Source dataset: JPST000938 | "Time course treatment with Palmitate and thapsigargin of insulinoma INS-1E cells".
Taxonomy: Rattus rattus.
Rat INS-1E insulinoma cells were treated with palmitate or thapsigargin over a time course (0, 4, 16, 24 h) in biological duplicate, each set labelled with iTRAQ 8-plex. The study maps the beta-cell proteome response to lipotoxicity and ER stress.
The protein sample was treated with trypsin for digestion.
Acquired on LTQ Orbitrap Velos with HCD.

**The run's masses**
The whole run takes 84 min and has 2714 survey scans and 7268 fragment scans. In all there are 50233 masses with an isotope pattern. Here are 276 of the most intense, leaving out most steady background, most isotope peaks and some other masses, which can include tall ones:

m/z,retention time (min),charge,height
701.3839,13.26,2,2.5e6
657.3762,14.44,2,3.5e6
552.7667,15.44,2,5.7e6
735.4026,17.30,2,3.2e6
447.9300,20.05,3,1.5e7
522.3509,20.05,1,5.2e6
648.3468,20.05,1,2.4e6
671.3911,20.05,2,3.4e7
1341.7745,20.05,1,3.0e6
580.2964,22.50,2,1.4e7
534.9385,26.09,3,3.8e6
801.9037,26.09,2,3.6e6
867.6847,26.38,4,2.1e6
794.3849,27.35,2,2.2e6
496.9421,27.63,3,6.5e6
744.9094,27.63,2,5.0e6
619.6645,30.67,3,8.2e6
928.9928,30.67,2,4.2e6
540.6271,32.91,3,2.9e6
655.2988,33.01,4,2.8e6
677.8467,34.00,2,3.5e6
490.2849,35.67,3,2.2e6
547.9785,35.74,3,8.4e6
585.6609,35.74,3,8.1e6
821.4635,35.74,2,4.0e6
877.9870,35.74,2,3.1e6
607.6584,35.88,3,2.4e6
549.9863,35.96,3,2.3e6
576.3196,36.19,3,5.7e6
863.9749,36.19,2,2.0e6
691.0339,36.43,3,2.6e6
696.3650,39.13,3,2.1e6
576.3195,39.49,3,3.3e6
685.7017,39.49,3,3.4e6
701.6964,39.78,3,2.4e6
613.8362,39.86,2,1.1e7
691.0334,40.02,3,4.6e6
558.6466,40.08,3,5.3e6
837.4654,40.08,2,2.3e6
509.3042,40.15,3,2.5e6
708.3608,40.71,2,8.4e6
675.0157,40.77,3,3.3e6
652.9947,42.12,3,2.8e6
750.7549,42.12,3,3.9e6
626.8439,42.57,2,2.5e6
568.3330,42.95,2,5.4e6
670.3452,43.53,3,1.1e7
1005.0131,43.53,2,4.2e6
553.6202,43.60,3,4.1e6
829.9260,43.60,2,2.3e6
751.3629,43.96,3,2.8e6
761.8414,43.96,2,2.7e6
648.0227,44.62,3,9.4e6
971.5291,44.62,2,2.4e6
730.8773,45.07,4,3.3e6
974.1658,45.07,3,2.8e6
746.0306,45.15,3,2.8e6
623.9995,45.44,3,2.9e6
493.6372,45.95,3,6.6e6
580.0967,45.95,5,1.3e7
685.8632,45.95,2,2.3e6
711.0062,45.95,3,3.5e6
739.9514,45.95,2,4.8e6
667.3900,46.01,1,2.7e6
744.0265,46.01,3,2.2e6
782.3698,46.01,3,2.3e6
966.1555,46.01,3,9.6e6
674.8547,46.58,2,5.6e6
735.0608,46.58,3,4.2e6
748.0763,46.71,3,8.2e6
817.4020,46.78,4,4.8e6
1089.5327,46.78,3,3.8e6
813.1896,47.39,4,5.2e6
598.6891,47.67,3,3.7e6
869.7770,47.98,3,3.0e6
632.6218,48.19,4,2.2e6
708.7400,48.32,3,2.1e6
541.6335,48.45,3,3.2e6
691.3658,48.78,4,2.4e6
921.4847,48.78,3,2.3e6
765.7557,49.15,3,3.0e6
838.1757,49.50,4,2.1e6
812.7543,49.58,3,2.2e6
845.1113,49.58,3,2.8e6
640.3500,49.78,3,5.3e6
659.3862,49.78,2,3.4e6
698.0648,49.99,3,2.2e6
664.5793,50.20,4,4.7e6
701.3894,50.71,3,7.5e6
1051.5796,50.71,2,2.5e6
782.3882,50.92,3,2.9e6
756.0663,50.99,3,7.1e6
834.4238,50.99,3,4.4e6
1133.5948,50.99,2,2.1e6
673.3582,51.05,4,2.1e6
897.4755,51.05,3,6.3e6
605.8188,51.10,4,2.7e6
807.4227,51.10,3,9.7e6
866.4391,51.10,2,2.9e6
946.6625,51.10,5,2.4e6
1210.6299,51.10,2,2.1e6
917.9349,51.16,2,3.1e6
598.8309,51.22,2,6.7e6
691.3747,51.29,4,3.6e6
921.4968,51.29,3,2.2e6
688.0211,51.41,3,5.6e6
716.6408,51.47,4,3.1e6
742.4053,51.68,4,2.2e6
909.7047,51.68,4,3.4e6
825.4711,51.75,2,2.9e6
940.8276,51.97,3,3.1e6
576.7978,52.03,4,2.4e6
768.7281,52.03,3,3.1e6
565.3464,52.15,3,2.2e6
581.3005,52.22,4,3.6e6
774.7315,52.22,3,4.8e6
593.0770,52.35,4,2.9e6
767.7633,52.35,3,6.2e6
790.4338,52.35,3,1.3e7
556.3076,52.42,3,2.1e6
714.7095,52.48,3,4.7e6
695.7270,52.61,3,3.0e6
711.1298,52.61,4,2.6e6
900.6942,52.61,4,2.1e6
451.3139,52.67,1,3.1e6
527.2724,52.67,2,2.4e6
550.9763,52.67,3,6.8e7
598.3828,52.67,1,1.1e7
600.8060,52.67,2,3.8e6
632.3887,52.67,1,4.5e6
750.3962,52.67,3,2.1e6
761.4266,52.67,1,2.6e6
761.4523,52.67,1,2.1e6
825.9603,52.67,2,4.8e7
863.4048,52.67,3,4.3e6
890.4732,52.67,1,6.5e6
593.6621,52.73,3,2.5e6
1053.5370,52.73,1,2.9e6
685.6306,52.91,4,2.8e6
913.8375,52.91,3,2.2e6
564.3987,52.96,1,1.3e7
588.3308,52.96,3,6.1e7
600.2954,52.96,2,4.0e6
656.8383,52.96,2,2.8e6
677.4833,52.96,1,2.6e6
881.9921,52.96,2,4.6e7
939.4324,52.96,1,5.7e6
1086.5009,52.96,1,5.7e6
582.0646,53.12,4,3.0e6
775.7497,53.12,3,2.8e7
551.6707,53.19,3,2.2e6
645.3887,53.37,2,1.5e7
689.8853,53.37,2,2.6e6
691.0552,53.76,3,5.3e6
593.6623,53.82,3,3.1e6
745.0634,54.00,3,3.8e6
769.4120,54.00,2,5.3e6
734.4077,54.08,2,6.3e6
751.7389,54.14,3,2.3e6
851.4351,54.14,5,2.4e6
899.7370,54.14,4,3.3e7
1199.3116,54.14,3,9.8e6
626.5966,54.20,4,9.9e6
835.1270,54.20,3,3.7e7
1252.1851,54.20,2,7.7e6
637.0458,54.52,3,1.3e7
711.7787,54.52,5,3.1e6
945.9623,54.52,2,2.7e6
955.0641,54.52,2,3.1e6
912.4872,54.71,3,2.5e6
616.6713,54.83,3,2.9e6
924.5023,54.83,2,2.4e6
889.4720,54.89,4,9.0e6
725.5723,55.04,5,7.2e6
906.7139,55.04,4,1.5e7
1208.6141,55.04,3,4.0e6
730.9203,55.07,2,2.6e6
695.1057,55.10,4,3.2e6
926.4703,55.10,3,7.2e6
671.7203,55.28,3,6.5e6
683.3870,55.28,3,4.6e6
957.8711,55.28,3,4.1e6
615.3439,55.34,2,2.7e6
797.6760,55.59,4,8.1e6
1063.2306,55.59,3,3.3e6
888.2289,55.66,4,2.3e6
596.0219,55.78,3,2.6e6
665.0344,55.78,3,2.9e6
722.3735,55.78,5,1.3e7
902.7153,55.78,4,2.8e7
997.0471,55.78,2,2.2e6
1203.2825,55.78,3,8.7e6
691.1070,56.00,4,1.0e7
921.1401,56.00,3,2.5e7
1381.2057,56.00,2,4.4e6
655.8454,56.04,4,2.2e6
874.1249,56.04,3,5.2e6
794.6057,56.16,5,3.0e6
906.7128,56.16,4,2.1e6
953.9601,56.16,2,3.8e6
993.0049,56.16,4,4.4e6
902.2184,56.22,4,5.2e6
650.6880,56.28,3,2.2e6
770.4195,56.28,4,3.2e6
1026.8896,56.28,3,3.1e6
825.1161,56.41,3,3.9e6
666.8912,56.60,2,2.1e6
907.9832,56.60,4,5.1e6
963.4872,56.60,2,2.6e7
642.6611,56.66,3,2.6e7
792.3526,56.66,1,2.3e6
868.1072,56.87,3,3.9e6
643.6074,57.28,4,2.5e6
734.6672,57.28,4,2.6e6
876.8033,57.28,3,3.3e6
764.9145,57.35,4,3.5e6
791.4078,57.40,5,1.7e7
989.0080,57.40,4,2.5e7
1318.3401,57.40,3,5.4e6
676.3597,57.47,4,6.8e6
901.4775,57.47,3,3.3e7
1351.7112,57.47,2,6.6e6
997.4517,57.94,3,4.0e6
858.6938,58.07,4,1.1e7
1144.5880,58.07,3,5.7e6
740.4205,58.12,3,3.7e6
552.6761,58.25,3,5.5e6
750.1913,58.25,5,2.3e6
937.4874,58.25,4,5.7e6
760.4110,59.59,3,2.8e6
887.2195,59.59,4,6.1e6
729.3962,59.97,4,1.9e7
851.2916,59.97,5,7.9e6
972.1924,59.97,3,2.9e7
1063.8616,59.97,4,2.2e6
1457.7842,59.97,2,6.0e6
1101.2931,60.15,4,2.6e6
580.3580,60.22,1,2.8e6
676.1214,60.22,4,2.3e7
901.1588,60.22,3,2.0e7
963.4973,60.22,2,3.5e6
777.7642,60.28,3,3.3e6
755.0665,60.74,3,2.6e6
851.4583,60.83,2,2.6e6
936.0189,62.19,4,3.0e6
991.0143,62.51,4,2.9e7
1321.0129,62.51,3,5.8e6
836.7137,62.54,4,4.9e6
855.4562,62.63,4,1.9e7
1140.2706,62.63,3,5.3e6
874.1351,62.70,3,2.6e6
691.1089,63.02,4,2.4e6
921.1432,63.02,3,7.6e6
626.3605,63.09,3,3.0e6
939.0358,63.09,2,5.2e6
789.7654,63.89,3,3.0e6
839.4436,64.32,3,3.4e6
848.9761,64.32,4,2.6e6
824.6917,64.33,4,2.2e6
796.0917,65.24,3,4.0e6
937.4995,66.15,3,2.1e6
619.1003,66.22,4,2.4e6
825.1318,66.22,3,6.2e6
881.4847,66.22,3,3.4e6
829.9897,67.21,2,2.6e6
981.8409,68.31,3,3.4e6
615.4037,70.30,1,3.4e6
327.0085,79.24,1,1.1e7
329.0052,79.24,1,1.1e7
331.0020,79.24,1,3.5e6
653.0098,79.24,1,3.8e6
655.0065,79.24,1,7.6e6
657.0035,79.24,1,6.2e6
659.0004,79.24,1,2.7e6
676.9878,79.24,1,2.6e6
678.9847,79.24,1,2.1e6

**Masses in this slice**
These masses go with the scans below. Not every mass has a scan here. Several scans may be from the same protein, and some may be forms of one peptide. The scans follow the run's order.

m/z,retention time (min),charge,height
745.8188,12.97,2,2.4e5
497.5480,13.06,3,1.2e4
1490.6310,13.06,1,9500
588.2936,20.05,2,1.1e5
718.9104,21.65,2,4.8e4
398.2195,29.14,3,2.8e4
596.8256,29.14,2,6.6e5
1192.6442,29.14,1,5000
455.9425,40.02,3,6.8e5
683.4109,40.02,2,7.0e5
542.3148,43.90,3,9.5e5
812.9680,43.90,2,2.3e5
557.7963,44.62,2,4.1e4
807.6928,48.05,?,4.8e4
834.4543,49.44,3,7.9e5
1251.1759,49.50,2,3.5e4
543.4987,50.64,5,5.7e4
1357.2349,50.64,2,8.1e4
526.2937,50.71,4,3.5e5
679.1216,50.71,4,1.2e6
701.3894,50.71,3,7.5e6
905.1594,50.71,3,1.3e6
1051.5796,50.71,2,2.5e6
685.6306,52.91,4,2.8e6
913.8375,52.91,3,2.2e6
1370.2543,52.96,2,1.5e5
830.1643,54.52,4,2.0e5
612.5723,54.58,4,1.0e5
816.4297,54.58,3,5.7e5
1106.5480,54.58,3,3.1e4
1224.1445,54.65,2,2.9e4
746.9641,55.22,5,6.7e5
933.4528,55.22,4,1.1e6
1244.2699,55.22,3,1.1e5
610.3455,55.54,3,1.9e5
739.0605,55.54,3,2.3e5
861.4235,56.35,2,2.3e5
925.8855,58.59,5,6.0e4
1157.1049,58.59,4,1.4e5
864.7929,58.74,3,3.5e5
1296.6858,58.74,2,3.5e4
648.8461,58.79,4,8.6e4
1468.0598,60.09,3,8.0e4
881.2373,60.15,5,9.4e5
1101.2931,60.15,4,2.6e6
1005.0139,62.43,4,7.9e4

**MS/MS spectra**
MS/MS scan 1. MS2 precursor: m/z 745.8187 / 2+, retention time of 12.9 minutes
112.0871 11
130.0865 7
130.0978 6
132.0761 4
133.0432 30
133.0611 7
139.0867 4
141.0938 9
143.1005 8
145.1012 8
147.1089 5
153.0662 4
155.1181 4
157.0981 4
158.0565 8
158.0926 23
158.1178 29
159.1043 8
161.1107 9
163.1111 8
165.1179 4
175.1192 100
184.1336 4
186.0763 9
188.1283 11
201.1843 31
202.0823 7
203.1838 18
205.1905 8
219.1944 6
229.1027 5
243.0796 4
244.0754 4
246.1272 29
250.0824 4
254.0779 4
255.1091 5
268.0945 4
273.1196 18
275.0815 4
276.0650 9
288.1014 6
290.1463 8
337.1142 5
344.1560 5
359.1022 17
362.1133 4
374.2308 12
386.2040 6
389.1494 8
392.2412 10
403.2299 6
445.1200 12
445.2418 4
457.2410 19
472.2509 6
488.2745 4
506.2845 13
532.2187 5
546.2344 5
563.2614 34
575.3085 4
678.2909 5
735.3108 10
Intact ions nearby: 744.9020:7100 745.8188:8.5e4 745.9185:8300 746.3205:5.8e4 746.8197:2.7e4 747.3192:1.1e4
Interpretation: (+304.21)-SNC(+57.02)M(+15.99)DC(+57.02)LDR
Assignment confidence: confident
Ions assigned:
  175.1192 y1
  563.2614 y4
  133.0432 imm. C(cam)
  158.0926 y1-NH3
  273.1196 y2-NH3
  506.2845 b2
  112.0871 imm. R-NH3
  392.2412 b1
  290.1463 y2
  389.1494 internal DC(+57.02)L
  403.2299 y3
  386.2040 y3-NH3
  546.2344 y4-NH3
  678.2909 y5
  488.2745 b2-H2O

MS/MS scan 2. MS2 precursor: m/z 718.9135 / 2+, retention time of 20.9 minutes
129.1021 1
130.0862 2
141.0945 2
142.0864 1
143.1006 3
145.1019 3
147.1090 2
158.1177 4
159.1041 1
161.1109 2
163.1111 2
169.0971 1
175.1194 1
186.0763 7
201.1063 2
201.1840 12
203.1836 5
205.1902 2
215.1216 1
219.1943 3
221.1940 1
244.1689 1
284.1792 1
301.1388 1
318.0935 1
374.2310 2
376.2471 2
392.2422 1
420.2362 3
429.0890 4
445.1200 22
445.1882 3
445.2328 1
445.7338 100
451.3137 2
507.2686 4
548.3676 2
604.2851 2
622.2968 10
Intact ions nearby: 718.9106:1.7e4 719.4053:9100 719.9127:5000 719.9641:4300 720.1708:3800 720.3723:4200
Interpretation: (+304.21)-SDDVPAPK(+304.21)
Assignment confidence: probable
Ions assigned:
  622.2968 b3
  507.2686 b2
  604.2851 b3-H2O
  548.3676 y2
  451.3137 y1
  392.2422 b1

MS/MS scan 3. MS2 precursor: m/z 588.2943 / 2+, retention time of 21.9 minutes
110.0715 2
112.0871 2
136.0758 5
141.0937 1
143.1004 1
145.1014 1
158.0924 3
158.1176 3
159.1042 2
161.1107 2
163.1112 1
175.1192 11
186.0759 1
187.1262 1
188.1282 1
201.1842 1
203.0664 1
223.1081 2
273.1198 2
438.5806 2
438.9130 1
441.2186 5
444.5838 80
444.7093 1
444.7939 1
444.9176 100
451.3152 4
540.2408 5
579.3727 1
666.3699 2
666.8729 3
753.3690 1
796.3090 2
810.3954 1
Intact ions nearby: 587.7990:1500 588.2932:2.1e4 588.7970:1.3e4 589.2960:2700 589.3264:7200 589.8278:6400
Interpretation: no peptide assigned

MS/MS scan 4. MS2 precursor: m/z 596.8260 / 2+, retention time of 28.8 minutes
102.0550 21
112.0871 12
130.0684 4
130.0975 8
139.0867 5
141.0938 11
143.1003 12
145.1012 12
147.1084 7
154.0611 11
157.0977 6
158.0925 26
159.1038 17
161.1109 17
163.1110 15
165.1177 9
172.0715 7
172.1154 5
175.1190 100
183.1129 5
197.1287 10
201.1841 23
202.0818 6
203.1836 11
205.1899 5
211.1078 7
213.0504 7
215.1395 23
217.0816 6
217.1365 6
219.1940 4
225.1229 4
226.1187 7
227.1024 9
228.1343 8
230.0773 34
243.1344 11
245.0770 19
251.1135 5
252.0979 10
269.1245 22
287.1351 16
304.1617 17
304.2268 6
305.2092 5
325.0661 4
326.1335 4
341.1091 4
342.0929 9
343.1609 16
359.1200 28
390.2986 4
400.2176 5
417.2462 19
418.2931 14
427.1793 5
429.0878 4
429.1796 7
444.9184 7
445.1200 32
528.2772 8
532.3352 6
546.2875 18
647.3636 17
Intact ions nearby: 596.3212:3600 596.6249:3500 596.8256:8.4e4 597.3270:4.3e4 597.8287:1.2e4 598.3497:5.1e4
Interpretation: (+304.21)-INDEIER
Assignment confidence: confident
Ions assigned:
  175.1190 y1
  359.1200 internal NDE
  158.0925 y1-NH3
  102.0550 imm. E
  417.2462 y3
  546.2875 y4
  647.3636 b3
  304.1617 y2
  287.1351 y2-NH3
  418.2931 b1
  112.0871 imm. R-NH3
  528.2772 y4-H2O
  532.3352 b2
  305.2092 intact tag
  400.2176 y3-NH3
  341.1091 internal NDE-H2O
  390.2986 a1

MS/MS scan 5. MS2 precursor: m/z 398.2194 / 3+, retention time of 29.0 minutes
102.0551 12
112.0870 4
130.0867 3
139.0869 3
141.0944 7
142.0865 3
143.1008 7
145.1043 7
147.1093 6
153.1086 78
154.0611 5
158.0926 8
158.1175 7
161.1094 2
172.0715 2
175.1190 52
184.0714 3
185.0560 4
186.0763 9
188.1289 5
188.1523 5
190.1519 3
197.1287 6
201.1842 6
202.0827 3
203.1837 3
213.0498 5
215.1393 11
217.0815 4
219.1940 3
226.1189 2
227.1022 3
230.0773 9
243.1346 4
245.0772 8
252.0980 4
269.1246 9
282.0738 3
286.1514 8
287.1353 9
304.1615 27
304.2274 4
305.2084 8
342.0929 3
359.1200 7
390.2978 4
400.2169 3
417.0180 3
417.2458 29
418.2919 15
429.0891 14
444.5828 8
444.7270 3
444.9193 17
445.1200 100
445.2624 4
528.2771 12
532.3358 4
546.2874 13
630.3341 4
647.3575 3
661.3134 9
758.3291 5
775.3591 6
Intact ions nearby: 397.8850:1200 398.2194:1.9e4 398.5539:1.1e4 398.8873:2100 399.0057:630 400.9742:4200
The same neutral mass as scan 4, in a different charge state and at about the same time. Shared peaks include scan 4's b1, b2, b3, y1, y2, y3 and y4.
Interpretation: (+304.21)-INDEIER
Assignment confidence: confident
Ions assigned:
  175.1190 y1
  417.2458 y3
  304.1615 y2
  418.2919 b1
  546.2874 y4
  102.0551 imm. E
  528.2771 y4-H2O
  287.1353 y2-NH3
  661.3134 y5
  305.2084 intact tag
  286.1514 y2-H2O
  158.0926 y1-NH3
  359.1200 internal NDE
  775.3591 y6
  758.3291 y6-NH3
  532.3358 b2
  112.0870 imm. R-NH3
  630.3341 b3-NH3
  390.2978 a1
  647.3575 b3
  400.2169 y3-NH3

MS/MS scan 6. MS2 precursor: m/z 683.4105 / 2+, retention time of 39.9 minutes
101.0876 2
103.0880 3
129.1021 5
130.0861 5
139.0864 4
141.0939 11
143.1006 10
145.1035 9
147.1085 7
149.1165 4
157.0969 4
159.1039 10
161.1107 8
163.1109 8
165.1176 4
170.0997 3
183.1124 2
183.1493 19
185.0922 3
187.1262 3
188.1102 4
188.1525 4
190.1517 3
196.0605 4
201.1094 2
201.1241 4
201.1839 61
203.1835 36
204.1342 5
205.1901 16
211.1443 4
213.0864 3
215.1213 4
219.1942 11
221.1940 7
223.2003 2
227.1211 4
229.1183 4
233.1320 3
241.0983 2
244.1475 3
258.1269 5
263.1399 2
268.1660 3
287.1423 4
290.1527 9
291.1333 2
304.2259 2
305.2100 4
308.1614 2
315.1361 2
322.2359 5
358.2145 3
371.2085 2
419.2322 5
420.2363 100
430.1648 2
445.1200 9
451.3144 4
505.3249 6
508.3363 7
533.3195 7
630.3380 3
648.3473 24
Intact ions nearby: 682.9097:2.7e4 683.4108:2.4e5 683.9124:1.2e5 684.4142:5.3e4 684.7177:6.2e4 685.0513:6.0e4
Interpretation: (+304.21)-DLDPIGK(+304.21)
Assignment confidence: confident
Ions assigned:
  420.2363 b1
  648.3473 b3
  508.3363 y2
  533.3195 b2
  505.3249 a2
  451.3144 y1
  305.2100 intact tag
  630.3380 b3-H2O
  268.1660 internal PIG

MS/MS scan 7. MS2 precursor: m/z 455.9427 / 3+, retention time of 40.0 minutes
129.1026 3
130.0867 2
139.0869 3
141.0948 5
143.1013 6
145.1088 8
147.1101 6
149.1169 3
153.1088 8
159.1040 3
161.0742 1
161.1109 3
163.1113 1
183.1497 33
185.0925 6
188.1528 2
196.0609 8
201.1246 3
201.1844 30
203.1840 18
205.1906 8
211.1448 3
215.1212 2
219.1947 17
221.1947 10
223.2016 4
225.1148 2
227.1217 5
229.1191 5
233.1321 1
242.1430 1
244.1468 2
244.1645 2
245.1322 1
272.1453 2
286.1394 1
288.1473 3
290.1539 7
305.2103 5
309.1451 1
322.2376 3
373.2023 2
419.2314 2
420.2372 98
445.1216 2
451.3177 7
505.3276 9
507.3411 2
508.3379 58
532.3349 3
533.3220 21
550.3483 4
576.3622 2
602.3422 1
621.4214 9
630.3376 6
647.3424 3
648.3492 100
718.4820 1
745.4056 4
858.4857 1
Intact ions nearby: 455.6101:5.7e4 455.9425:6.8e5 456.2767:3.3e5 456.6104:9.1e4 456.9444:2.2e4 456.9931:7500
The same neutral mass as scan 6, in a different charge state and at about the same time. Shared peaks include that scan's b1, b2, b3, y1 and y2.
Interpretation: (+304.21)-DLDPIGK(+304.21)
Assignment confidence: confident
Ions assigned:
  648.3492 b3
  420.2372 b1
  508.3379 y2
  183.1497 internal PI-CO
  533.3220 b2
  621.4214 y3
  505.3276 a2
  451.3177 y1
  630.3376 b3-H2O
  305.2103 intact tag
  229.1191 internal LD
  745.4056 b4
  211.1448 internal PI
  201.1246 internal LD-CO
  718.4820 y4
  858.4857 b5

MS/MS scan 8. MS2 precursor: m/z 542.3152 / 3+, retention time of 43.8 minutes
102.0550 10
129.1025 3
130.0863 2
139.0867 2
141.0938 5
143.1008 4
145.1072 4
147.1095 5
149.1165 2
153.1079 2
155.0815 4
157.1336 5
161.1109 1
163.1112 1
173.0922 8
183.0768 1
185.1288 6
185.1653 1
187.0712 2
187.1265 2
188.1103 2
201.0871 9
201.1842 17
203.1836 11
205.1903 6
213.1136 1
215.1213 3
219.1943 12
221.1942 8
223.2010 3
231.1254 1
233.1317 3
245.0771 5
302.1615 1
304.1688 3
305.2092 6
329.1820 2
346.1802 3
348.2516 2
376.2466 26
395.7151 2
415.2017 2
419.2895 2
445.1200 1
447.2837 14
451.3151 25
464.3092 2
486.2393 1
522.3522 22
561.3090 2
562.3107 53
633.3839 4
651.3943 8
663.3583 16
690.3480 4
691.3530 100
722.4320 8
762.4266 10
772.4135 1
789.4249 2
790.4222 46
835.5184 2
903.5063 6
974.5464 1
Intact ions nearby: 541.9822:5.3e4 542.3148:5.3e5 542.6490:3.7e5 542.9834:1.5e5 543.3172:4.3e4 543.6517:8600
Interpretation: (+304.21)-AADEVLAEAK(+304.21)
Assignment confidence: confident
Ions assigned:
  691.3530 b4
  562.3107 b3
  790.4222 b5
  376.2466 b1
  451.3151 y1
  522.3522 y2
  663.3583 a4
  447.2837 b2
  762.4266 a5
  102.0550 imm. E
  201.0871 internal AE
  173.0922 internal AE-CO
  722.4320 y4
  651.3943 y3
  305.2092 intact tag
  185.1288 internal LA
  903.5063 b6
  157.1336 internal LA-CO
  245.0771 internal DE
  633.3839 y3-H2O
  419.2895 a2
  348.2516 a1
  187.0712 internal AD
  835.5184 y5
  772.4135 b5-H2O
  974.5464 b7
  183.0768 internal AE-H2O

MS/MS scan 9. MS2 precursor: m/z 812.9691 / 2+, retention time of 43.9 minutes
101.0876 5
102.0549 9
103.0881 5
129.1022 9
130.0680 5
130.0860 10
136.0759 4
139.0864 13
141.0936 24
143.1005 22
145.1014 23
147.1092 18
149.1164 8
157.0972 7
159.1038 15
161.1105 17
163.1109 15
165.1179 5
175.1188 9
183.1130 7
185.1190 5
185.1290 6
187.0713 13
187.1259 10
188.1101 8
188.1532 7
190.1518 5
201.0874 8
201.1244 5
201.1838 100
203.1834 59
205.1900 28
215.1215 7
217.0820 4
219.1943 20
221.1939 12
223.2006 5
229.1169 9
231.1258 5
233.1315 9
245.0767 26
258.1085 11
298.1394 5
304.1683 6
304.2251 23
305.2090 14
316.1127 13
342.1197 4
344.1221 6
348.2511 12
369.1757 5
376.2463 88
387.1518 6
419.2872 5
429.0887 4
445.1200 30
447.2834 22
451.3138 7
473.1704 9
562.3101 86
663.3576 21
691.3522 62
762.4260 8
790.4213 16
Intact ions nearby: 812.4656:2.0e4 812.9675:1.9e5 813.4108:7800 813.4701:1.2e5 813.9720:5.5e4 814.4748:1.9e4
The same neutral mass as scan 8, in a different charge state and at about the same time. Recurring here: that scan's b1, b2, b3, b4, b5 and y1.
Interpretation: (+304.21)-AADEVLAEAK(+304.21)
Assignment confidence: confident
Ions assigned:
  376.2463 b1
  562.3101 b3
  691.3522 b4
  447.2834 b2
  663.3576 a4
  790.4213 b5
  305.2090 intact tag
  316.1127 internal ADE
  348.2511 a1
  102.0549 imm. E
  762.4260 a5
  451.3138 y1
  419.2872 a2

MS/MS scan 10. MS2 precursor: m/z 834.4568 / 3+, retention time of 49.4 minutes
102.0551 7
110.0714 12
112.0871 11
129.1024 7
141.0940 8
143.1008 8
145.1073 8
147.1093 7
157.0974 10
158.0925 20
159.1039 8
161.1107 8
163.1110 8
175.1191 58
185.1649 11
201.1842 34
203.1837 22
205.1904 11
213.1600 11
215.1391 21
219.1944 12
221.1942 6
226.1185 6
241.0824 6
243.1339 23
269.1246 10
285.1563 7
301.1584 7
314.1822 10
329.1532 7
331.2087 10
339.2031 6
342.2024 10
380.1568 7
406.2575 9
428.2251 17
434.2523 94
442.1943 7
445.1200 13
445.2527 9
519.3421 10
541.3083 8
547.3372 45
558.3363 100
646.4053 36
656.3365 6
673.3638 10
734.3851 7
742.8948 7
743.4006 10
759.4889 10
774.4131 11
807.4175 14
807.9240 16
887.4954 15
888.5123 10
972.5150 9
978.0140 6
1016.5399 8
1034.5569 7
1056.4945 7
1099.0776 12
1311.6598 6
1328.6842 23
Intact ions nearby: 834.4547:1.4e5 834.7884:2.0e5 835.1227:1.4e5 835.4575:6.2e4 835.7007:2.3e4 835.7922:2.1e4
Interpretation: (+304.21)-EIVIEERPSQELTDLNGVR
Assignment confidence: confident
Ions assigned:
  558.3363 y5
  434.2523 b1
  175.1191 y1
  547.3372 b2
  646.4053 b3
  243.1339 internal IE
  1328.6842 y12
  215.1391 internal LT
  158.0925 y1-NH3
  428.2251 y4-NH3
  807.9240 y14 2+ isotope
  887.4954 y8
  807.4175 y14 2+
  185.1649 internal IV-CO
  774.4131 y7
  213.1600 internal IV
  112.0871 imm. R-NH3
  342.2024 internal VIE
  759.4889 b4
  743.4006 y13 2+ isotope
  157.0974 internal GV
  314.1822 y3-NH3
  519.3421 a2
  673.3638 y6
  331.2087 y3
  888.5123 y8 isotope
  972.5150 b14 2+
  445.2527 y4
  406.2575 a1
  1016.5399 y9
  541.3083 y5-NH3
  442.1943 internal PSQE
  129.1024 internal GV-CO
  1034.5569 y18 2+
  285.1563 internal LNG
  742.8948 y13 2+
  102.0551 imm. E
  1311.6598 y12-NH3
  978.0140 y17 2+
  656.3365 y6-NH3

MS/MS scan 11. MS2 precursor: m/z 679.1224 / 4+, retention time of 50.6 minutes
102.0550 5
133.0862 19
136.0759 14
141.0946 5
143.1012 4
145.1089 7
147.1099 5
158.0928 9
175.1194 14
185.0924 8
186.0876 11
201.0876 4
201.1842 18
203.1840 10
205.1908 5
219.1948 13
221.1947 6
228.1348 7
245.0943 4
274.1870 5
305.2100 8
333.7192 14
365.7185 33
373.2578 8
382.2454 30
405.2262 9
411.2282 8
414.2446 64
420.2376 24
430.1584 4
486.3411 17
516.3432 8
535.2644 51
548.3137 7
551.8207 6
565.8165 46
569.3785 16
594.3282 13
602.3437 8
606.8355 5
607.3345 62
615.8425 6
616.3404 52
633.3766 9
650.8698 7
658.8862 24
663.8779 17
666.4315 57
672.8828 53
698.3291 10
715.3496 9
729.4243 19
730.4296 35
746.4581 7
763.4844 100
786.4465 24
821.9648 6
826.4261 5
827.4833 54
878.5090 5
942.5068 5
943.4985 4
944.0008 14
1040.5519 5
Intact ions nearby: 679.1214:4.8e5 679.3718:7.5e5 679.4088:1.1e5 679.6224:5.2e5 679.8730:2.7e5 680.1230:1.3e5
Interpretation: (+304.21)-DDYK(+304.21)TLINAEDPPM(+15.99)IVVR
Assignment confidence: confident
Ions assigned:
  763.4844 y7-CH4SO
  414.2446 y7 2+
  607.3345 b5-H2O 2+
  666.4315 y6-CH4SO
  827.4833 y7
  672.8828 b6 2+
  616.3404 b5 2+
  535.2644 b2
  565.8165 b4 2+
  730.4296 y6
  365.7185 y6 2+
  382.2454 y7-CH4SO 2+
  420.2376 b1
  786.4465 b8 2+
  729.4243 b7 2+
  486.3411 y4
  663.8779 b6-H2O 2+
  569.3785 y5-CH4SO
  333.7192 y6-CH4SO 2+
  175.1194 y1
  136.0759 imm. Y
  944.0008 b11 2+
  186.0876 internal NA
  698.3291 b3
  633.3766 y5
  158.0928 y1-NH3
  373.2578 y3
  305.2100 intact tag
  228.1348 internal IN
  821.9648 b9 2+
  274.1870 y2
  102.0550 imm. E
  878.5090 y8-CH4SO
  942.5068 y8
  430.1584 internal NAED
  245.0943 internal PM(+15.99)
  201.0876 internal AE
  943.4985 y8 isotope

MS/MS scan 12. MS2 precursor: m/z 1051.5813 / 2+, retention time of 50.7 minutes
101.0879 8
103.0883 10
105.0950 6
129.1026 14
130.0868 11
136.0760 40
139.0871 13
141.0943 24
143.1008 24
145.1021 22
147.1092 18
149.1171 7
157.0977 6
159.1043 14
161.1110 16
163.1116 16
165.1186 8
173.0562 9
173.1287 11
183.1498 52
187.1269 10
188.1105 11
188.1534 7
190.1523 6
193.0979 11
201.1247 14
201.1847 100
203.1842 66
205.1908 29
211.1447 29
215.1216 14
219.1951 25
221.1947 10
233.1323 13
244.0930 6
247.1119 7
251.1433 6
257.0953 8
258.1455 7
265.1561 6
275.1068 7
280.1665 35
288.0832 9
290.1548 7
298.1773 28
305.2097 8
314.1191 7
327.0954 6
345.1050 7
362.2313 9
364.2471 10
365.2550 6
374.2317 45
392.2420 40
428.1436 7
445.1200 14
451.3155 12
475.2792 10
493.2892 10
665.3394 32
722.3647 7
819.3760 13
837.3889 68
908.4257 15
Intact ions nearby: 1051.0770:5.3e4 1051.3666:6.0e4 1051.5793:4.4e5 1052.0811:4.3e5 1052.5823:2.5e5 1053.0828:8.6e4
Interpretation: (+304.21)-STGDGDALPLSLGYK(+304.21)
Assignment confidence: confident
Ions assigned:
  837.3889 b6
  136.0760 imm. Y
  392.2420 b1
  280.1665 internal PLS-H2O
  665.3394 b4
  298.1773 internal PLS
  908.4257 b7
  819.3760 b6-H2O
  451.3155 y1
  364.2471 a1
  493.2892 b2
  475.2792 b2-H2O
  288.0832 internal DGD
  305.2097 intact tag
  258.1455 internal SLG
  345.1050 internal GDGD
  722.3647 b5
  244.0930 internal GDA

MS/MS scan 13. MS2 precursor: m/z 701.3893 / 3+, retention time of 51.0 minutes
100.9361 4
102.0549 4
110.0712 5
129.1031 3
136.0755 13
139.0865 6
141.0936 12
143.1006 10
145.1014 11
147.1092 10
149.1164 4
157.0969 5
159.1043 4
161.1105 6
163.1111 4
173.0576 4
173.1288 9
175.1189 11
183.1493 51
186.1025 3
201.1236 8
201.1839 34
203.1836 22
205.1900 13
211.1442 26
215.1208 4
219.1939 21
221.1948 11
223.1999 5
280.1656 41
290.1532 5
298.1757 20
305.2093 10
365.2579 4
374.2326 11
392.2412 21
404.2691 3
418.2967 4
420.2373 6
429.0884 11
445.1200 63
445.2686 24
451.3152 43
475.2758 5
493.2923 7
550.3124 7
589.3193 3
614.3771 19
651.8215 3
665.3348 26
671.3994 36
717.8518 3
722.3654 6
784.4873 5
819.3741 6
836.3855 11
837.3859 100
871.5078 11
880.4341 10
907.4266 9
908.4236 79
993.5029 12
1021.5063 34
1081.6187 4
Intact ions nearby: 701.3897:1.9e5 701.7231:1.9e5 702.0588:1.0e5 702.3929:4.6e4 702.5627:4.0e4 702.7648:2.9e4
The same neutral mass as scan 12, at another charge and at about the same time. Recurring here: scan 12's b1, b2, b4, b5, b6, b7 and y1.
Interpretation: (+304.21)-STGDGDALPLSLGYK(+304.21)
Assignment confidence: confident
Ions assigned:
  837.3859 b6
  908.4236 b7
  183.1493 internal LP-CO
  451.3152 y1
  280.1656 internal PLS-H2O
  671.3994 y3
  1021.5063 b8
  211.1442 internal LP
  665.3348 b4
  392.2412 b1
  298.1757 internal PLS
  614.3771 y2
  136.0755 imm. Y
  993.5029 a8
  871.5078 y5
  880.4341 a7
  305.2093 intact tag
  173.1288 internal LS-CO
  201.1236 internal LS
  550.3124 b3
  493.2923 b2
  722.3654 b5
  819.3741 b6-H2O
  784.4873 y4
  475.2758 b2-H2O
  173.0576 internal GD

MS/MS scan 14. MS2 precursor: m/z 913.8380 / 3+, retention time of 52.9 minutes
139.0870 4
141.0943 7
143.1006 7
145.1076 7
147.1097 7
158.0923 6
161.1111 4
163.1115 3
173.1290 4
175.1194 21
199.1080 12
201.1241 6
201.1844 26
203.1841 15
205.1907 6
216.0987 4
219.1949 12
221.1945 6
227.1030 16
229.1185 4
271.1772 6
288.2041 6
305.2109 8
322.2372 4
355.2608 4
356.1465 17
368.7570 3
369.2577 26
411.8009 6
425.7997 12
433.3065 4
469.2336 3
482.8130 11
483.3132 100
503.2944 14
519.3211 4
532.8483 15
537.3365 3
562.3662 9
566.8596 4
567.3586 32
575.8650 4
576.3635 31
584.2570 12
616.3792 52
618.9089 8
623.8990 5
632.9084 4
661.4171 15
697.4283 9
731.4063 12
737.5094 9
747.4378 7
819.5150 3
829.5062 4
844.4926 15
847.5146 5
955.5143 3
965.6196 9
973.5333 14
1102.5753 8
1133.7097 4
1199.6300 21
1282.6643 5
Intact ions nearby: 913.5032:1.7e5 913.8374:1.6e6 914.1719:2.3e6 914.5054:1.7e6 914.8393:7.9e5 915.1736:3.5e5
Interpretation: (+304.21)-K(+304.21)LDVSIEM(+15.99)PEELDISQLR
Assignment confidence: confident
Ions assigned:
  483.3132 b3 2+
  616.3792 y5
  567.3586 b5-H2O 2+
  576.3635 b5 2+
  369.2577 b1 2+
  1199.6300 y10
  175.1194 y1
  356.1465 internal PEE
  227.1030 internal PE
  844.4926 y7
  532.8483 b4 2+
  973.5333 y8
  503.2944 y4
  731.4063 y6
  584.2570 internal PEELD
  199.1080 internal PE-CO
  425.7997 b2 2+
  965.6196 b3
  697.4283 b7 2+
  737.5094 b1
  1102.5753 y9
  305.2109 intact tag
  201.1241 internal SI
  271.1772 y2-NH3
  158.0923 y1-NH3
  288.2041 y2
  1282.6643 y11-CH4SO
  623.8990 b6-H2O 2+
  216.0987 internal SQ
  173.1290 internal SI-CO
  229.1185 internal LD
  632.9084 b6 2+
  1133.7097 b5-H2O
  955.5143 y8-H2O
  469.2336 internal PEEL

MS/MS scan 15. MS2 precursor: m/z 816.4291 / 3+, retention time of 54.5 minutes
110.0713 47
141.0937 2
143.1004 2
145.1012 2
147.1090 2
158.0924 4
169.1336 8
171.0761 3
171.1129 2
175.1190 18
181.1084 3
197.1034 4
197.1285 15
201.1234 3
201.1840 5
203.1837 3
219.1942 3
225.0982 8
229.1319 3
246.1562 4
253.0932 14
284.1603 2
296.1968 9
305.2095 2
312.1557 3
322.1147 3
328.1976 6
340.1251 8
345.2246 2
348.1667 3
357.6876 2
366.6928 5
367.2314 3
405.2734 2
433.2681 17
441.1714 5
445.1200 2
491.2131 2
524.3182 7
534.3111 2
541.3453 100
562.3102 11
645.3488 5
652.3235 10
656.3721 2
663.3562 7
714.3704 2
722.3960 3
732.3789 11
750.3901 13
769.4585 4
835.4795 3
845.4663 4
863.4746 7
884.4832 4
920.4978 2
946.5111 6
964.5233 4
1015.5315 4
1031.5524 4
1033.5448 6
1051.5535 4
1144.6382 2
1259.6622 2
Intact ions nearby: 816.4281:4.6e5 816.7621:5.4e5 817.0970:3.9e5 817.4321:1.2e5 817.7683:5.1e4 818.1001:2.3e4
Interpretation: (+304.21)-QETSLTSHDLFDIDPVVAR
Assignment confidence: confident
Ions assigned:
  541.3453 y5
  110.0713 imm. H
  175.1190 y1
  433.2681 b1
  197.1285 internal PV
  253.0932 internal HD
  750.3901 b4
  562.3102 b2
  732.3789 b4-H2O
  652.3235 b9 2+
  296.1968 internal PVV
  340.1251 internal SHD
  225.0982 internal SH
  169.1336 internal PV-CO
  863.4746 b5
  524.3182 y5-NH3
  663.3562 b3
  1033.5448 b7-H2O
  946.5111 b6-H2O
  328.1976 y3-NH3
  441.1714 internal TSHD
  645.3488 b3-H2O
  769.4585 y7
  964.5233 b6
  197.1034 internal SH-CO
  1031.5524 y9
  158.0924 y1-NH3
  1051.5535 b7
  845.4663 b5-H2O
  884.4832 y8
  246.1562 y2
  201.1234 internal SL
  835.4795 a5
  322.1147 internal SHD-H2O
  229.1319 y2-NH3
  722.3960 a4
  312.1557 internal DPV
  367.2314 internal PVVA
  491.2131 internal DLFD
  1144.6382 y10
  345.2246 y3
  405.2734 a1
  656.3721 y6
  1259.6622 y11
  305.2095 intact tag
  171.1129 internal VA

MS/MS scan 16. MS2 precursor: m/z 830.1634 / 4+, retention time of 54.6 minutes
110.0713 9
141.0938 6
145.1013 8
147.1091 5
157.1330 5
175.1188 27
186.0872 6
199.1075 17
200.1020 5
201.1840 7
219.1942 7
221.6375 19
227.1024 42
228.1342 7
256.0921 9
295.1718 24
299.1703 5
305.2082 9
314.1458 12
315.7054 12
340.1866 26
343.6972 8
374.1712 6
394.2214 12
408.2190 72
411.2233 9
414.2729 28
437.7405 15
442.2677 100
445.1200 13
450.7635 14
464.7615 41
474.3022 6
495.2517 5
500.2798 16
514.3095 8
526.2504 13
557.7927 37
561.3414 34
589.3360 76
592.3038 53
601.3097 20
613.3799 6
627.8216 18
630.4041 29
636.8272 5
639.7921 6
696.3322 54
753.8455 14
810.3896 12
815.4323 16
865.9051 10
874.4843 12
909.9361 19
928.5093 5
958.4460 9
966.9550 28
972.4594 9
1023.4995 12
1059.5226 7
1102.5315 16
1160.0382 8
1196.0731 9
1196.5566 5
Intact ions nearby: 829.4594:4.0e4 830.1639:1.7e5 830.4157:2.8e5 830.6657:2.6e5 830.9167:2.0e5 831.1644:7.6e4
Interpretation: (+304.21)-HFPELADSAINAQLDLC(+57.02)EDEDVSIRR
Assignment confidence: confident
Ions assigned:
  442.2677 b1
  589.3360 b2
  408.2190 b4 2+
  696.3322 y11 2+
  592.3038 b8-H2O 2+
  227.1024 internal PE
  464.7615 b5 2+
  557.7927 b7 2+
  561.3414 a2
  630.4041 y5
  414.2729 a1
  966.9550 y16 2+
  175.1188 y1
  340.1866 internal PEL
  295.1718 b2 2+
  601.3097 b8 2+
  909.9361 y15 2+
  221.6375 b1 2+
  627.8216 b9-H2O 2+
  199.1075 internal PE-CO
  1102.5315 y19 2+
  815.4323 b4
  500.2798 b6 2+
  437.7405 y7 2+
  753.8455 y12 2+
  526.2504 internal PELAD
  874.4843 y7
  810.3896 y13 2+
  315.7054 y5 2+
  314.1458 internal NAQ
  1023.4995 y17 2+
  865.9051 y14-NH3 2+
  958.4460 y16-NH3 2+
  972.4594 y8-NH3
  411.2233 internal PELA
  110.0713 imm. H
  305.2082 intact tag
  343.6972 b3 2+
  514.3095 y4-NH3
  1160.0382 y20 2+
  228.1342 internal IN
  186.0872 internal NA
  374.1712 internal FPE
  613.3799 y5-NH3
  639.7921 y10 2+
  299.1703 internal AIN
  928.5093 b5
  495.2517 y8 2+
  636.8272 b9 2+
  200.1020 internal AQ

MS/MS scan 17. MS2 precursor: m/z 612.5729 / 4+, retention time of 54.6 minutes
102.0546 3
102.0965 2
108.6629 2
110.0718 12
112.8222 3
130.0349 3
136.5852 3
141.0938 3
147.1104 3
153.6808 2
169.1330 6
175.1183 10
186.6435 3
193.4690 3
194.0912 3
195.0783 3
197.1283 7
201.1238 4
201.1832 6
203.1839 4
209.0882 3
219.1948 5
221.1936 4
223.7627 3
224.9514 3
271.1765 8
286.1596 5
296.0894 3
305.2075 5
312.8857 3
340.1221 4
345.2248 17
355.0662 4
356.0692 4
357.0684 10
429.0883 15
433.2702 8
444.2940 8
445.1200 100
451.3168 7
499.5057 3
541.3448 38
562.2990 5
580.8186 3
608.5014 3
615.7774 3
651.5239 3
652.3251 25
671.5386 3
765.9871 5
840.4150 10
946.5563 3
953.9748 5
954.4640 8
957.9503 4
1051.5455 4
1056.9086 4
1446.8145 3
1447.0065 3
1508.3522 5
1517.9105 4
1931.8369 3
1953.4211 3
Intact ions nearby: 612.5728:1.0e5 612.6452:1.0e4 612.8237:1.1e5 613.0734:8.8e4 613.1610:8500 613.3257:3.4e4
The same neutral mass as scan 15, in a different charge state and at about the same time. Shared peaks include scan 15's b1, b7, b9 2+, y1, y3 and y5.
Interpretation: (+304.21)-QETSLTSHDLFDIDPVVAR
Assignment confidence: probable
Ions assigned:
  541.3448 y5
  652.3251 b9 2+
  345.2248 y3
  110.0718 imm. H
  175.1183 y1
  271.1765 y5 2+
  444.2940 y4
  433.2702 b1
  954.4640 b14 2+ isotope
  305.2075 intact tag
  953.9748 b14 2+
  1051.5455 b7
  340.1221 internal SHD
  102.0546 imm. E

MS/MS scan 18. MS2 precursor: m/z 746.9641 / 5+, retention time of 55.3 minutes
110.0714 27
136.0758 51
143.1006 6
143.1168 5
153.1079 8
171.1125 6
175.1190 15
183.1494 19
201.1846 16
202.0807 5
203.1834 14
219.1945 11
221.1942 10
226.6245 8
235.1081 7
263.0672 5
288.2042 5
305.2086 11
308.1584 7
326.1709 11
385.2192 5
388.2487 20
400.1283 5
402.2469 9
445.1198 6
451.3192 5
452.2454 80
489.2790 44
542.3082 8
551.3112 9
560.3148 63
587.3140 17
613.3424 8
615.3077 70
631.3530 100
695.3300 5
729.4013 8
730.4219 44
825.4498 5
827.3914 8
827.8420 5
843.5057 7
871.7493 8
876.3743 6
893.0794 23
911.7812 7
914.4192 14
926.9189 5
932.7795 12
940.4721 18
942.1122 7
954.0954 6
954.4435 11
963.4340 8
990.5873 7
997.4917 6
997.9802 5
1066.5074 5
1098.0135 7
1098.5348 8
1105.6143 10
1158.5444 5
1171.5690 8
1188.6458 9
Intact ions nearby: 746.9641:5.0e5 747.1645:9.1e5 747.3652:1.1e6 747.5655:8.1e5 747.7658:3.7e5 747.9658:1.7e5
Interpretation: (+304.21)-M(+15.99)YPIDFEK(+304.21)DDDSNFHM(+15.99)DFIVAASNLR
Assignment confidence: confident
Ions assigned:
  631.3530 y6
  452.2454 b1
  615.3077 b2
  560.3148 y5
  136.0758 imm. Y
  489.2790 y4
  730.4219 y7
  110.0714 imm. H
  940.4721 b5
  587.3140 a2
  175.1190 y1
  914.4192 b17 3+
  326.1709 internal PID
  305.2086 intact tag
  1105.6143 y10
  1188.6458 y11-CH4SO
  551.3112 b2-CH4SO
  402.2469 y3
  963.4340 b18 3+
  1171.5690 b14 2+
  613.3424 y6-H2O
  542.3082 y5-H2O
  843.5057 y8
  990.5873 y9
  1098.0135 b13 2+
  997.4917 b11 2+
  171.1125 internal VA
  997.9802 b11 2+ isotope
  825.4498 b4
  288.2042 y2
  143.1168 internal VA-CO
  263.0672 internal M(+15.99)D
  926.9189 y16 2+
  202.0807 internal SN
  385.2192 y3-NH3
  400.1283 internal HM(+15.99)D

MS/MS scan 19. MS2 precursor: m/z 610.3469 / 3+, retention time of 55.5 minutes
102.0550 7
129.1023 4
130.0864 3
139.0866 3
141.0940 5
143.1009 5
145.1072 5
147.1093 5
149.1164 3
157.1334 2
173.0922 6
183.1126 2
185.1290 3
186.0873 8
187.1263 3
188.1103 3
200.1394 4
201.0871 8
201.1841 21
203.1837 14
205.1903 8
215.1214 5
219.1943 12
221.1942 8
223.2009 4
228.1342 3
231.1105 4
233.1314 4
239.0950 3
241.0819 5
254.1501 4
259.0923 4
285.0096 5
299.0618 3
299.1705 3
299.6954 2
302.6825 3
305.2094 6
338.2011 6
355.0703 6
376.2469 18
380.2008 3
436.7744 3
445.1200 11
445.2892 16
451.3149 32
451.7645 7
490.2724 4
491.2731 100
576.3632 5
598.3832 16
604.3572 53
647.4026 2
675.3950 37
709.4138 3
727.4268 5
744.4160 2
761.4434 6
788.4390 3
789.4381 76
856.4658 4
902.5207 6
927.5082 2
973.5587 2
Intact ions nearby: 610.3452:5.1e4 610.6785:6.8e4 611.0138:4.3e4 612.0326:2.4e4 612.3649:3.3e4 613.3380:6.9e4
Interpretation: (+304.21)-ADIANLAEEFK(+304.21)
Assignment confidence: confident
Ions assigned:
  491.2731 b2
  789.4381 b5
  604.3572 b3
  675.3950 b4
  451.3149 y1
  376.2469 b1
  598.3832 y2
  186.0873 internal AN
  201.0871 internal AE
  102.0550 imm. E
  761.4434 a5
  902.5207 b6
  305.2094 intact tag
  173.0922 internal AE-CO
  241.0819 internal EE-H2O
  576.3632 a3
  727.4268 y3
  856.4658 y4
  200.1394 internal NL-CO
  259.0923 internal EE
  299.1705 internal IAN
  185.1290 internal IA
  228.1342 internal NL
  709.4138 y3-H2O
  647.4026 a4
  927.5082 y5
  973.5587 b7
  157.1334 internal IA-CO
  299.6954 y2 2+

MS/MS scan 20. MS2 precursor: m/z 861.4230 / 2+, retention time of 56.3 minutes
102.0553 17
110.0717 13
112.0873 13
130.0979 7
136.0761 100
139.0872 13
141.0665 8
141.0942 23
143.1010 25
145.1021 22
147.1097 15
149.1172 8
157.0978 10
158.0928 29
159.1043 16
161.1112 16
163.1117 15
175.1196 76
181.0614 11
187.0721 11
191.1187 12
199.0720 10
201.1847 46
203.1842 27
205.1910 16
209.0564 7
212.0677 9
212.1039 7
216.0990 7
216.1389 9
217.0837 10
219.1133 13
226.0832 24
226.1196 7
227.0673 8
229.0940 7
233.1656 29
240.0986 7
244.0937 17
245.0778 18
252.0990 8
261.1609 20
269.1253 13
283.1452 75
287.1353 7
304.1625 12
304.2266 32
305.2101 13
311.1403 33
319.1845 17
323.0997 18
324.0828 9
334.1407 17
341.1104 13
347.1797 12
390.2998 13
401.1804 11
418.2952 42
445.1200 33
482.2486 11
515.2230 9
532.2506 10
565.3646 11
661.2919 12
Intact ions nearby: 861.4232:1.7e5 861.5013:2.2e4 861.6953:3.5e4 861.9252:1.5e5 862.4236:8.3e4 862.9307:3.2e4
Interpretation: (+304.21)-LFYFADENNER
Assignment confidence: confident
Ions assigned:
  136.0761 imm. Y
  175.1196 y1
  418.2952 b1
  158.0928 y1-NH3
  334.1407 internal FAD
  102.0553 imm. E
  112.0873 imm. R-NH3
  390.2998 a1
  305.2101 intact tag
  661.2919 y5
  304.1625 y2
  401.1804 y3-NH3
  565.3646 b2
  532.2506 y4
  515.2230 y4-NH3
  287.1353 y2-NH3

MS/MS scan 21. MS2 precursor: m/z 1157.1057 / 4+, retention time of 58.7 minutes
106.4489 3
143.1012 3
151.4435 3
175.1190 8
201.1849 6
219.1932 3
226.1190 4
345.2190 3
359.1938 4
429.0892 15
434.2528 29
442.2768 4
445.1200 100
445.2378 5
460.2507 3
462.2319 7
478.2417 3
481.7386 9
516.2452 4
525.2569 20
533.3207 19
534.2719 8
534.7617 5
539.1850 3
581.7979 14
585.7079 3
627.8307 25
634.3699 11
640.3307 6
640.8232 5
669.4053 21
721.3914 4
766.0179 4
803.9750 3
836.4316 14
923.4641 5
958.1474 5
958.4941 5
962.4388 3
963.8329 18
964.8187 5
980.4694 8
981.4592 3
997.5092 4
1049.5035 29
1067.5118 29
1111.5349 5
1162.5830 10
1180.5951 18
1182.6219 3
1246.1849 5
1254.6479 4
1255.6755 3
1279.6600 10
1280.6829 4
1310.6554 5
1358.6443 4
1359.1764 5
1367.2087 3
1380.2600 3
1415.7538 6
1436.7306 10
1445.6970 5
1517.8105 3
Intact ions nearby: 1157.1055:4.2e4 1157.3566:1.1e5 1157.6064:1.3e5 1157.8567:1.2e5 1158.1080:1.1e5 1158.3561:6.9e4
Interpretation: (+304.21)-EVTSDSGSIVVSGLTPGVEYTYTIQVLRDGQERDAPIVNR
Assignment confidence: probable
Ions assigned:
  1049.5035 b8-H2O
  1067.5118 b8
  434.2528 b1
  627.8307 y11 2+
  669.4053 y6
  533.3207 b2
  963.8329 y25 3+
  1180.5951 b9
  836.4316 b5
  634.3699 b3
  1162.5830 b9-H2O
  1279.6600 b10
  1436.7306 y25-NH3 2+
  980.4694 b7
  175.1190 y1
  1359.1764 y23-H2O 2+
  923.4641 b6
  359.1938 internal SGLT
  1280.6829 b10 isotope
  1254.6479 y11
  997.5092 y26 3+
  721.3914 b4
  981.4592 b7 isotope

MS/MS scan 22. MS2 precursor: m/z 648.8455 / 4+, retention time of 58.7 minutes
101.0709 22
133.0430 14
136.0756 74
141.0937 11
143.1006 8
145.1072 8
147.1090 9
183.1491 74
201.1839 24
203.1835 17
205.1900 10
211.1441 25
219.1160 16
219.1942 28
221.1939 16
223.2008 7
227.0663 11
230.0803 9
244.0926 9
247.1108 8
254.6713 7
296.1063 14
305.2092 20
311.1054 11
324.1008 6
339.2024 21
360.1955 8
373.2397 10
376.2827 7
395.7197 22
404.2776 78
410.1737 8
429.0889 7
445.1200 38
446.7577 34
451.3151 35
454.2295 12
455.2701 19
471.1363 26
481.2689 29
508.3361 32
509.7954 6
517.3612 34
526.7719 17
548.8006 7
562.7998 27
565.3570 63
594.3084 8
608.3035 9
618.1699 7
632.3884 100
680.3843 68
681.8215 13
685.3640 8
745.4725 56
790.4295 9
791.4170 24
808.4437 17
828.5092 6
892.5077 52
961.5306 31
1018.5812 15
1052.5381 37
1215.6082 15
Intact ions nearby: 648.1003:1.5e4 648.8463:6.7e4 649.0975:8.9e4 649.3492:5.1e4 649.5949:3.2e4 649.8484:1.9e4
Interpretation: (+304.21)-VLDLM(+15.99)C(+57.02)YM(+15.99)VLPIQDGGK(+304.21)
Assignment confidence: confident
Ions assigned:
  632.3884 b3
  404.2776 b1
  183.1491 internal LP-CO
  136.0756 imm. Y
  680.3843 y4
  565.3570 y3
  745.4725 b4
  892.5077 b5
  1052.5381 b6
  451.3151 y1
  517.3612 b2
  508.3361 y2
  471.1363 internal M(+15.99)C(+57.02)Y
  211.1441 internal LP
  791.4170 y5-NH3
  395.7197 y5-H2O 2+
  101.0709 imm. Q
  339.2024 internal PIQ
  305.2092 intact tag
  808.4437 y5
  219.1160 internal M(+15.99)V-CO
  1215.6082 b7
  1018.5812 y7
  133.0430 imm. C(cam)
  296.1063 internal C(+57.02)Y-CO
  454.2295 internal PIQD
  311.1054 internal YM(+15.99)
  244.0926 internal QD
  790.4295 y5-H2O
  230.0803 internal DGG
  410.1737 internal YM(+15.99)V
  247.1108 internal M(+15.99)V
  360.1955 internal M(+15.99)VL
  618.1699 internal M(+15.99)C(+57.02)YM(+15.99)
  254.6713 y2 2+
  376.2827 a1
  828.5092 b5-CH4SO
  509.7954 y7 2+
  324.1008 internal C(+57.02)Y

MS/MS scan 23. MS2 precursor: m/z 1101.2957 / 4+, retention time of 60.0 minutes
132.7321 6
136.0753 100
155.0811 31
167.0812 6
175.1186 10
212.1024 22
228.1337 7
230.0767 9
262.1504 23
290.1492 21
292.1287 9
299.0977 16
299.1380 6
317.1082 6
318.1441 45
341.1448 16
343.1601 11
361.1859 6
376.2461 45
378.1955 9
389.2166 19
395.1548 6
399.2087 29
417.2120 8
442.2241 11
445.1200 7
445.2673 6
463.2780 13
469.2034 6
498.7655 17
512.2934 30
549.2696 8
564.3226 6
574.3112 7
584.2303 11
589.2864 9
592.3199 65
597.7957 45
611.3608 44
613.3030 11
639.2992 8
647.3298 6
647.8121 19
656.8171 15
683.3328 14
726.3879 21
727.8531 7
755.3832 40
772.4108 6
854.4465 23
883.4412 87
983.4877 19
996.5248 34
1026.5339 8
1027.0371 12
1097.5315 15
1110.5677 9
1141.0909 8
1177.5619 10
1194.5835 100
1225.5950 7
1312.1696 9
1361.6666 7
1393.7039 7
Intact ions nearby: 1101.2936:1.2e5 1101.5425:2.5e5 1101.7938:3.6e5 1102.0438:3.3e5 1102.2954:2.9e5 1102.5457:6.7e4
Interpretation: (+304.21)-ASEYQLNDSAAYYLNDLDRLTAPGYVPNEQDVLHSR
Assignment confidence: confident
Ions assigned:
  1194.5835 y10
  136.0753 imm. Y
  883.4412 b5
  592.3199 b3
  318.1441 internal PGY
  376.2461 b1
  597.7957 y10 2+
  611.3608 y5
  755.3832 b4
  996.5248 b6
  155.0811 internal PG
  512.2934 y4
  399.2087 y3
  854.4465 y7
  262.1504 y2
  212.1024 internal PN
  726.3879 y6
  983.4877 y8
  299.0977 internal NDS-H2O
  341.1448 internal PNE
  1097.5315 y9
  463.2780 b2
  1027.0371 y18 2+ isotope
  343.1601 internal LND
  584.2303 internal PNEQD
  175.1186 y1
  1177.5619 y10-NH3
  1110.5677 b7
  292.1287 internal YQ
  230.0767 internal ND
  589.2864 y10-NH3 2+
  417.2120 internal PGYV
  1026.5339 y18 2+
  549.2696 y9 2+
  1225.5950 b8
  574.3112 b3-H2O
  228.1337 internal LN
  445.2673 b2-H2O
  647.3298 y11 2+
  317.1082 internal NDS
  564.3226 a3
  469.2034 internal AAYY

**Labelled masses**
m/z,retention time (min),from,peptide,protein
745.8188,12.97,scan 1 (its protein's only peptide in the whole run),(+304.21)-SNC(+57.02)M(+15.99)DC(+57.02)LDR,Sacm1l (rests on one peptide)
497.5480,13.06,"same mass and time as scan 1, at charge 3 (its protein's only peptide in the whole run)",(+304.21)-SNC(+57.02)M(+15.99)DC(+57.02)LDR,Sacm1l (rests on one peptide)
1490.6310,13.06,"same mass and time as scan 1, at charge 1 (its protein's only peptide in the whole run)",(+304.21)-SNC(+57.02)M(+15.99)DC(+57.02)LDR,Sacm1l (rests on one peptide)
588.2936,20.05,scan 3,unlabelled,-
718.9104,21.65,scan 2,(+304.21)-SDDVPAPK(+304.21),Fn1
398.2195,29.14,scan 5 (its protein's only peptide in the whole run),(+304.21)-INDEIER,Gnaq (rests on one peptide)
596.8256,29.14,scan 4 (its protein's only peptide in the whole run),(+304.21)-INDEIER,Gnaq (rests on one peptide)
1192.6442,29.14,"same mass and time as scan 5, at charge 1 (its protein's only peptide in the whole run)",(+304.21)-INDEIER,Gnaq (rests on one peptide)
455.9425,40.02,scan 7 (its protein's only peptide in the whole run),(+304.21)-DLDPIGK(+304.21),Pdcd6ip (rests on one peptide)
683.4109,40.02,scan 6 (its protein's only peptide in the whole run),(+304.21)-DLDPIGK(+304.21),Pdcd6ip (rests on one peptide)
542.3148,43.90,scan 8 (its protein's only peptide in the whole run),(+304.21)-AADEVLAEAK(+304.21),Cdc73 (rests on one peptide)
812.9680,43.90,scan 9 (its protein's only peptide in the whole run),(+304.21)-AADEVLAEAK(+304.21),Cdc73 (rests on one peptide)
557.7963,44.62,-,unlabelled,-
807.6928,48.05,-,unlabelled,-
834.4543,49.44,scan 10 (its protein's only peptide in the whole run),(+304.21)-EIVIEERPSQELTDLNGVR,Mri1 (rests on one peptide)
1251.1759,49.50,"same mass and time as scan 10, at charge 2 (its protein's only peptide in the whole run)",(+304.21)-EIVIEERPSQELTDLNGVR,Mri1 (rests on one peptide)
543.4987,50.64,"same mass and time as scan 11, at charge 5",(+304.21)-DDYK(+304.21)TLINAEDPPM(+15.99)IVVR,Iqgap1
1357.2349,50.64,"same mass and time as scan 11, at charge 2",(+304.21)-DDYK(+304.21)TLINAEDPPM(+15.99)IVVR,Iqgap1
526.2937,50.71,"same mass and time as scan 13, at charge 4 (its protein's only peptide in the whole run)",(+304.21)-STGDGDALPLSLGYK(+304.21),Mvd (rests on one peptide)
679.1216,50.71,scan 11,(+304.21)-DDYK(+304.21)TLINAEDPPM(+15.99)IVVR,Iqgap1
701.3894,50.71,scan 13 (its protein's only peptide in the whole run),(+304.21)-STGDGDALPLSLGYK(+304.21),Mvd (rests on one peptide)
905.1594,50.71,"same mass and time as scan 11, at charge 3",(+304.21)-DDYK(+304.21)TLINAEDPPM(+15.99)IVVR,Iqgap1
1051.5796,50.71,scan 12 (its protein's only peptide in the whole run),(+304.21)-STGDGDALPLSLGYK(+304.21),Mvd (rests on one peptide)
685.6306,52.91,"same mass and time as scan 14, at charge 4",(+304.21)-K(+304.21)LDVSIEM(+15.99)PEELDISQLR,Usp5
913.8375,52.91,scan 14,(+304.21)-K(+304.21)LDVSIEM(+15.99)PEELDISQLR,Usp5
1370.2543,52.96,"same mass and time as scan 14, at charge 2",(+304.21)-K(+304.21)LDVSIEM(+15.99)PEELDISQLR,Usp5
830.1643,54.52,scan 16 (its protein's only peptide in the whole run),(+304.21)-HFPELADSAINAQLDLC(+57.02)EDEDVSIRR,Api5 (rests on one peptide)
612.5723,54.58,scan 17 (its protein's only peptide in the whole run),(+304.21)-QETSLTSHDLFDIDPVVAR,Trip12 (rests on one peptide)
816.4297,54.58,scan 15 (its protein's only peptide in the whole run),(+304.21)-QETSLTSHDLFDIDPVVAR,Trip12 (rests on one peptide)
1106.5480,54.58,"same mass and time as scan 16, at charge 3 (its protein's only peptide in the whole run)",(+304.21)-HFPELADSAINAQLDLC(+57.02)EDEDVSIRR,Api5 (rests on one peptide)
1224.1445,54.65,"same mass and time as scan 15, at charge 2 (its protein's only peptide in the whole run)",(+304.21)-QETSLTSHDLFDIDPVVAR,Trip12 (rests on one peptide)
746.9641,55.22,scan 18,(+304.21)-M(+15.99)YPIDFEK(+304.21)DDDSNFHM(+15.99)DFIVAASNLR,Uba1
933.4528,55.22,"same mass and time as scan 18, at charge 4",(+304.21)-M(+15.99)YPIDFEK(+304.21)DDDSNFHM(+15.99)DFIVAASNLR,Uba1
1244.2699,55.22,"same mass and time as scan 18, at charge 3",(+304.21)-M(+15.99)YPIDFEK(+304.21)DDDSNFHM(+15.99)DFIVAASNLR,Uba1
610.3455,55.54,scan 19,(+304.21)-ADIANLAEEFK(+304.21),Aco2
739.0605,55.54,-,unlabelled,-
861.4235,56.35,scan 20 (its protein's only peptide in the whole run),(+304.21)-LFYFADENNER,Tram2 (rests on one peptide)
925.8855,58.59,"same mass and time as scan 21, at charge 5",(+304.21)-EVTSDSGSIVVSGLTPGVEYTYTIQVLRDGQERDAPIVNR,Fn1
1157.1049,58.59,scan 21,(+304.21)-EVTSDSGSIVVSGLTPGVEYTYTIQVLRDGQERDAPIVNR,Fn1
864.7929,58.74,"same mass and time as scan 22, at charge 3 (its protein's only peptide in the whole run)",(+304.21)-VLDLM(+15.99)C(+57.02)YM(+15.99)VLPIQDGGK(+304.21),Ints10 (rests on one peptide)
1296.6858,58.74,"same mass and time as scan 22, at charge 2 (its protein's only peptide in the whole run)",(+304.21)-VLDLM(+15.99)C(+57.02)YM(+15.99)VLPIQDGGK(+304.21),Ints10 (rests on one peptide)
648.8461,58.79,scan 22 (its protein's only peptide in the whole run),(+304.21)-VLDLM(+15.99)C(+57.02)YM(+15.99)VLPIQDGGK(+304.21),Ints10 (rests on one peptide)
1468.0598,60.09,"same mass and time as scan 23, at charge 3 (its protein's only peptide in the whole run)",(+304.21)-ASEYQLNDSAAYYLNDLDRLTAPGYVPNEQDVLHSR,Gnat3 (rests on one peptide)
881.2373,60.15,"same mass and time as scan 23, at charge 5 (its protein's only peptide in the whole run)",(+304.21)-ASEYQLNDSAAYYLNDLDRLTAPGYVPNEQDVLHSR,Gnat3 (rests on one peptide)
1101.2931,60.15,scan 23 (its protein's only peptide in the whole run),(+304.21)-ASEYQLNDSAAYYLNDLDRLTAPGYVPNEQDVLHSR,Gnat3 (rests on one peptide)
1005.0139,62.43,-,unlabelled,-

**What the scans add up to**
- Scans 2 and 21: 2 peptides of Fibronectin (Fn1, P04937, Rattus norvegicus). These scans cover residues 903-910 and 1129-1168 of its 2477 residues.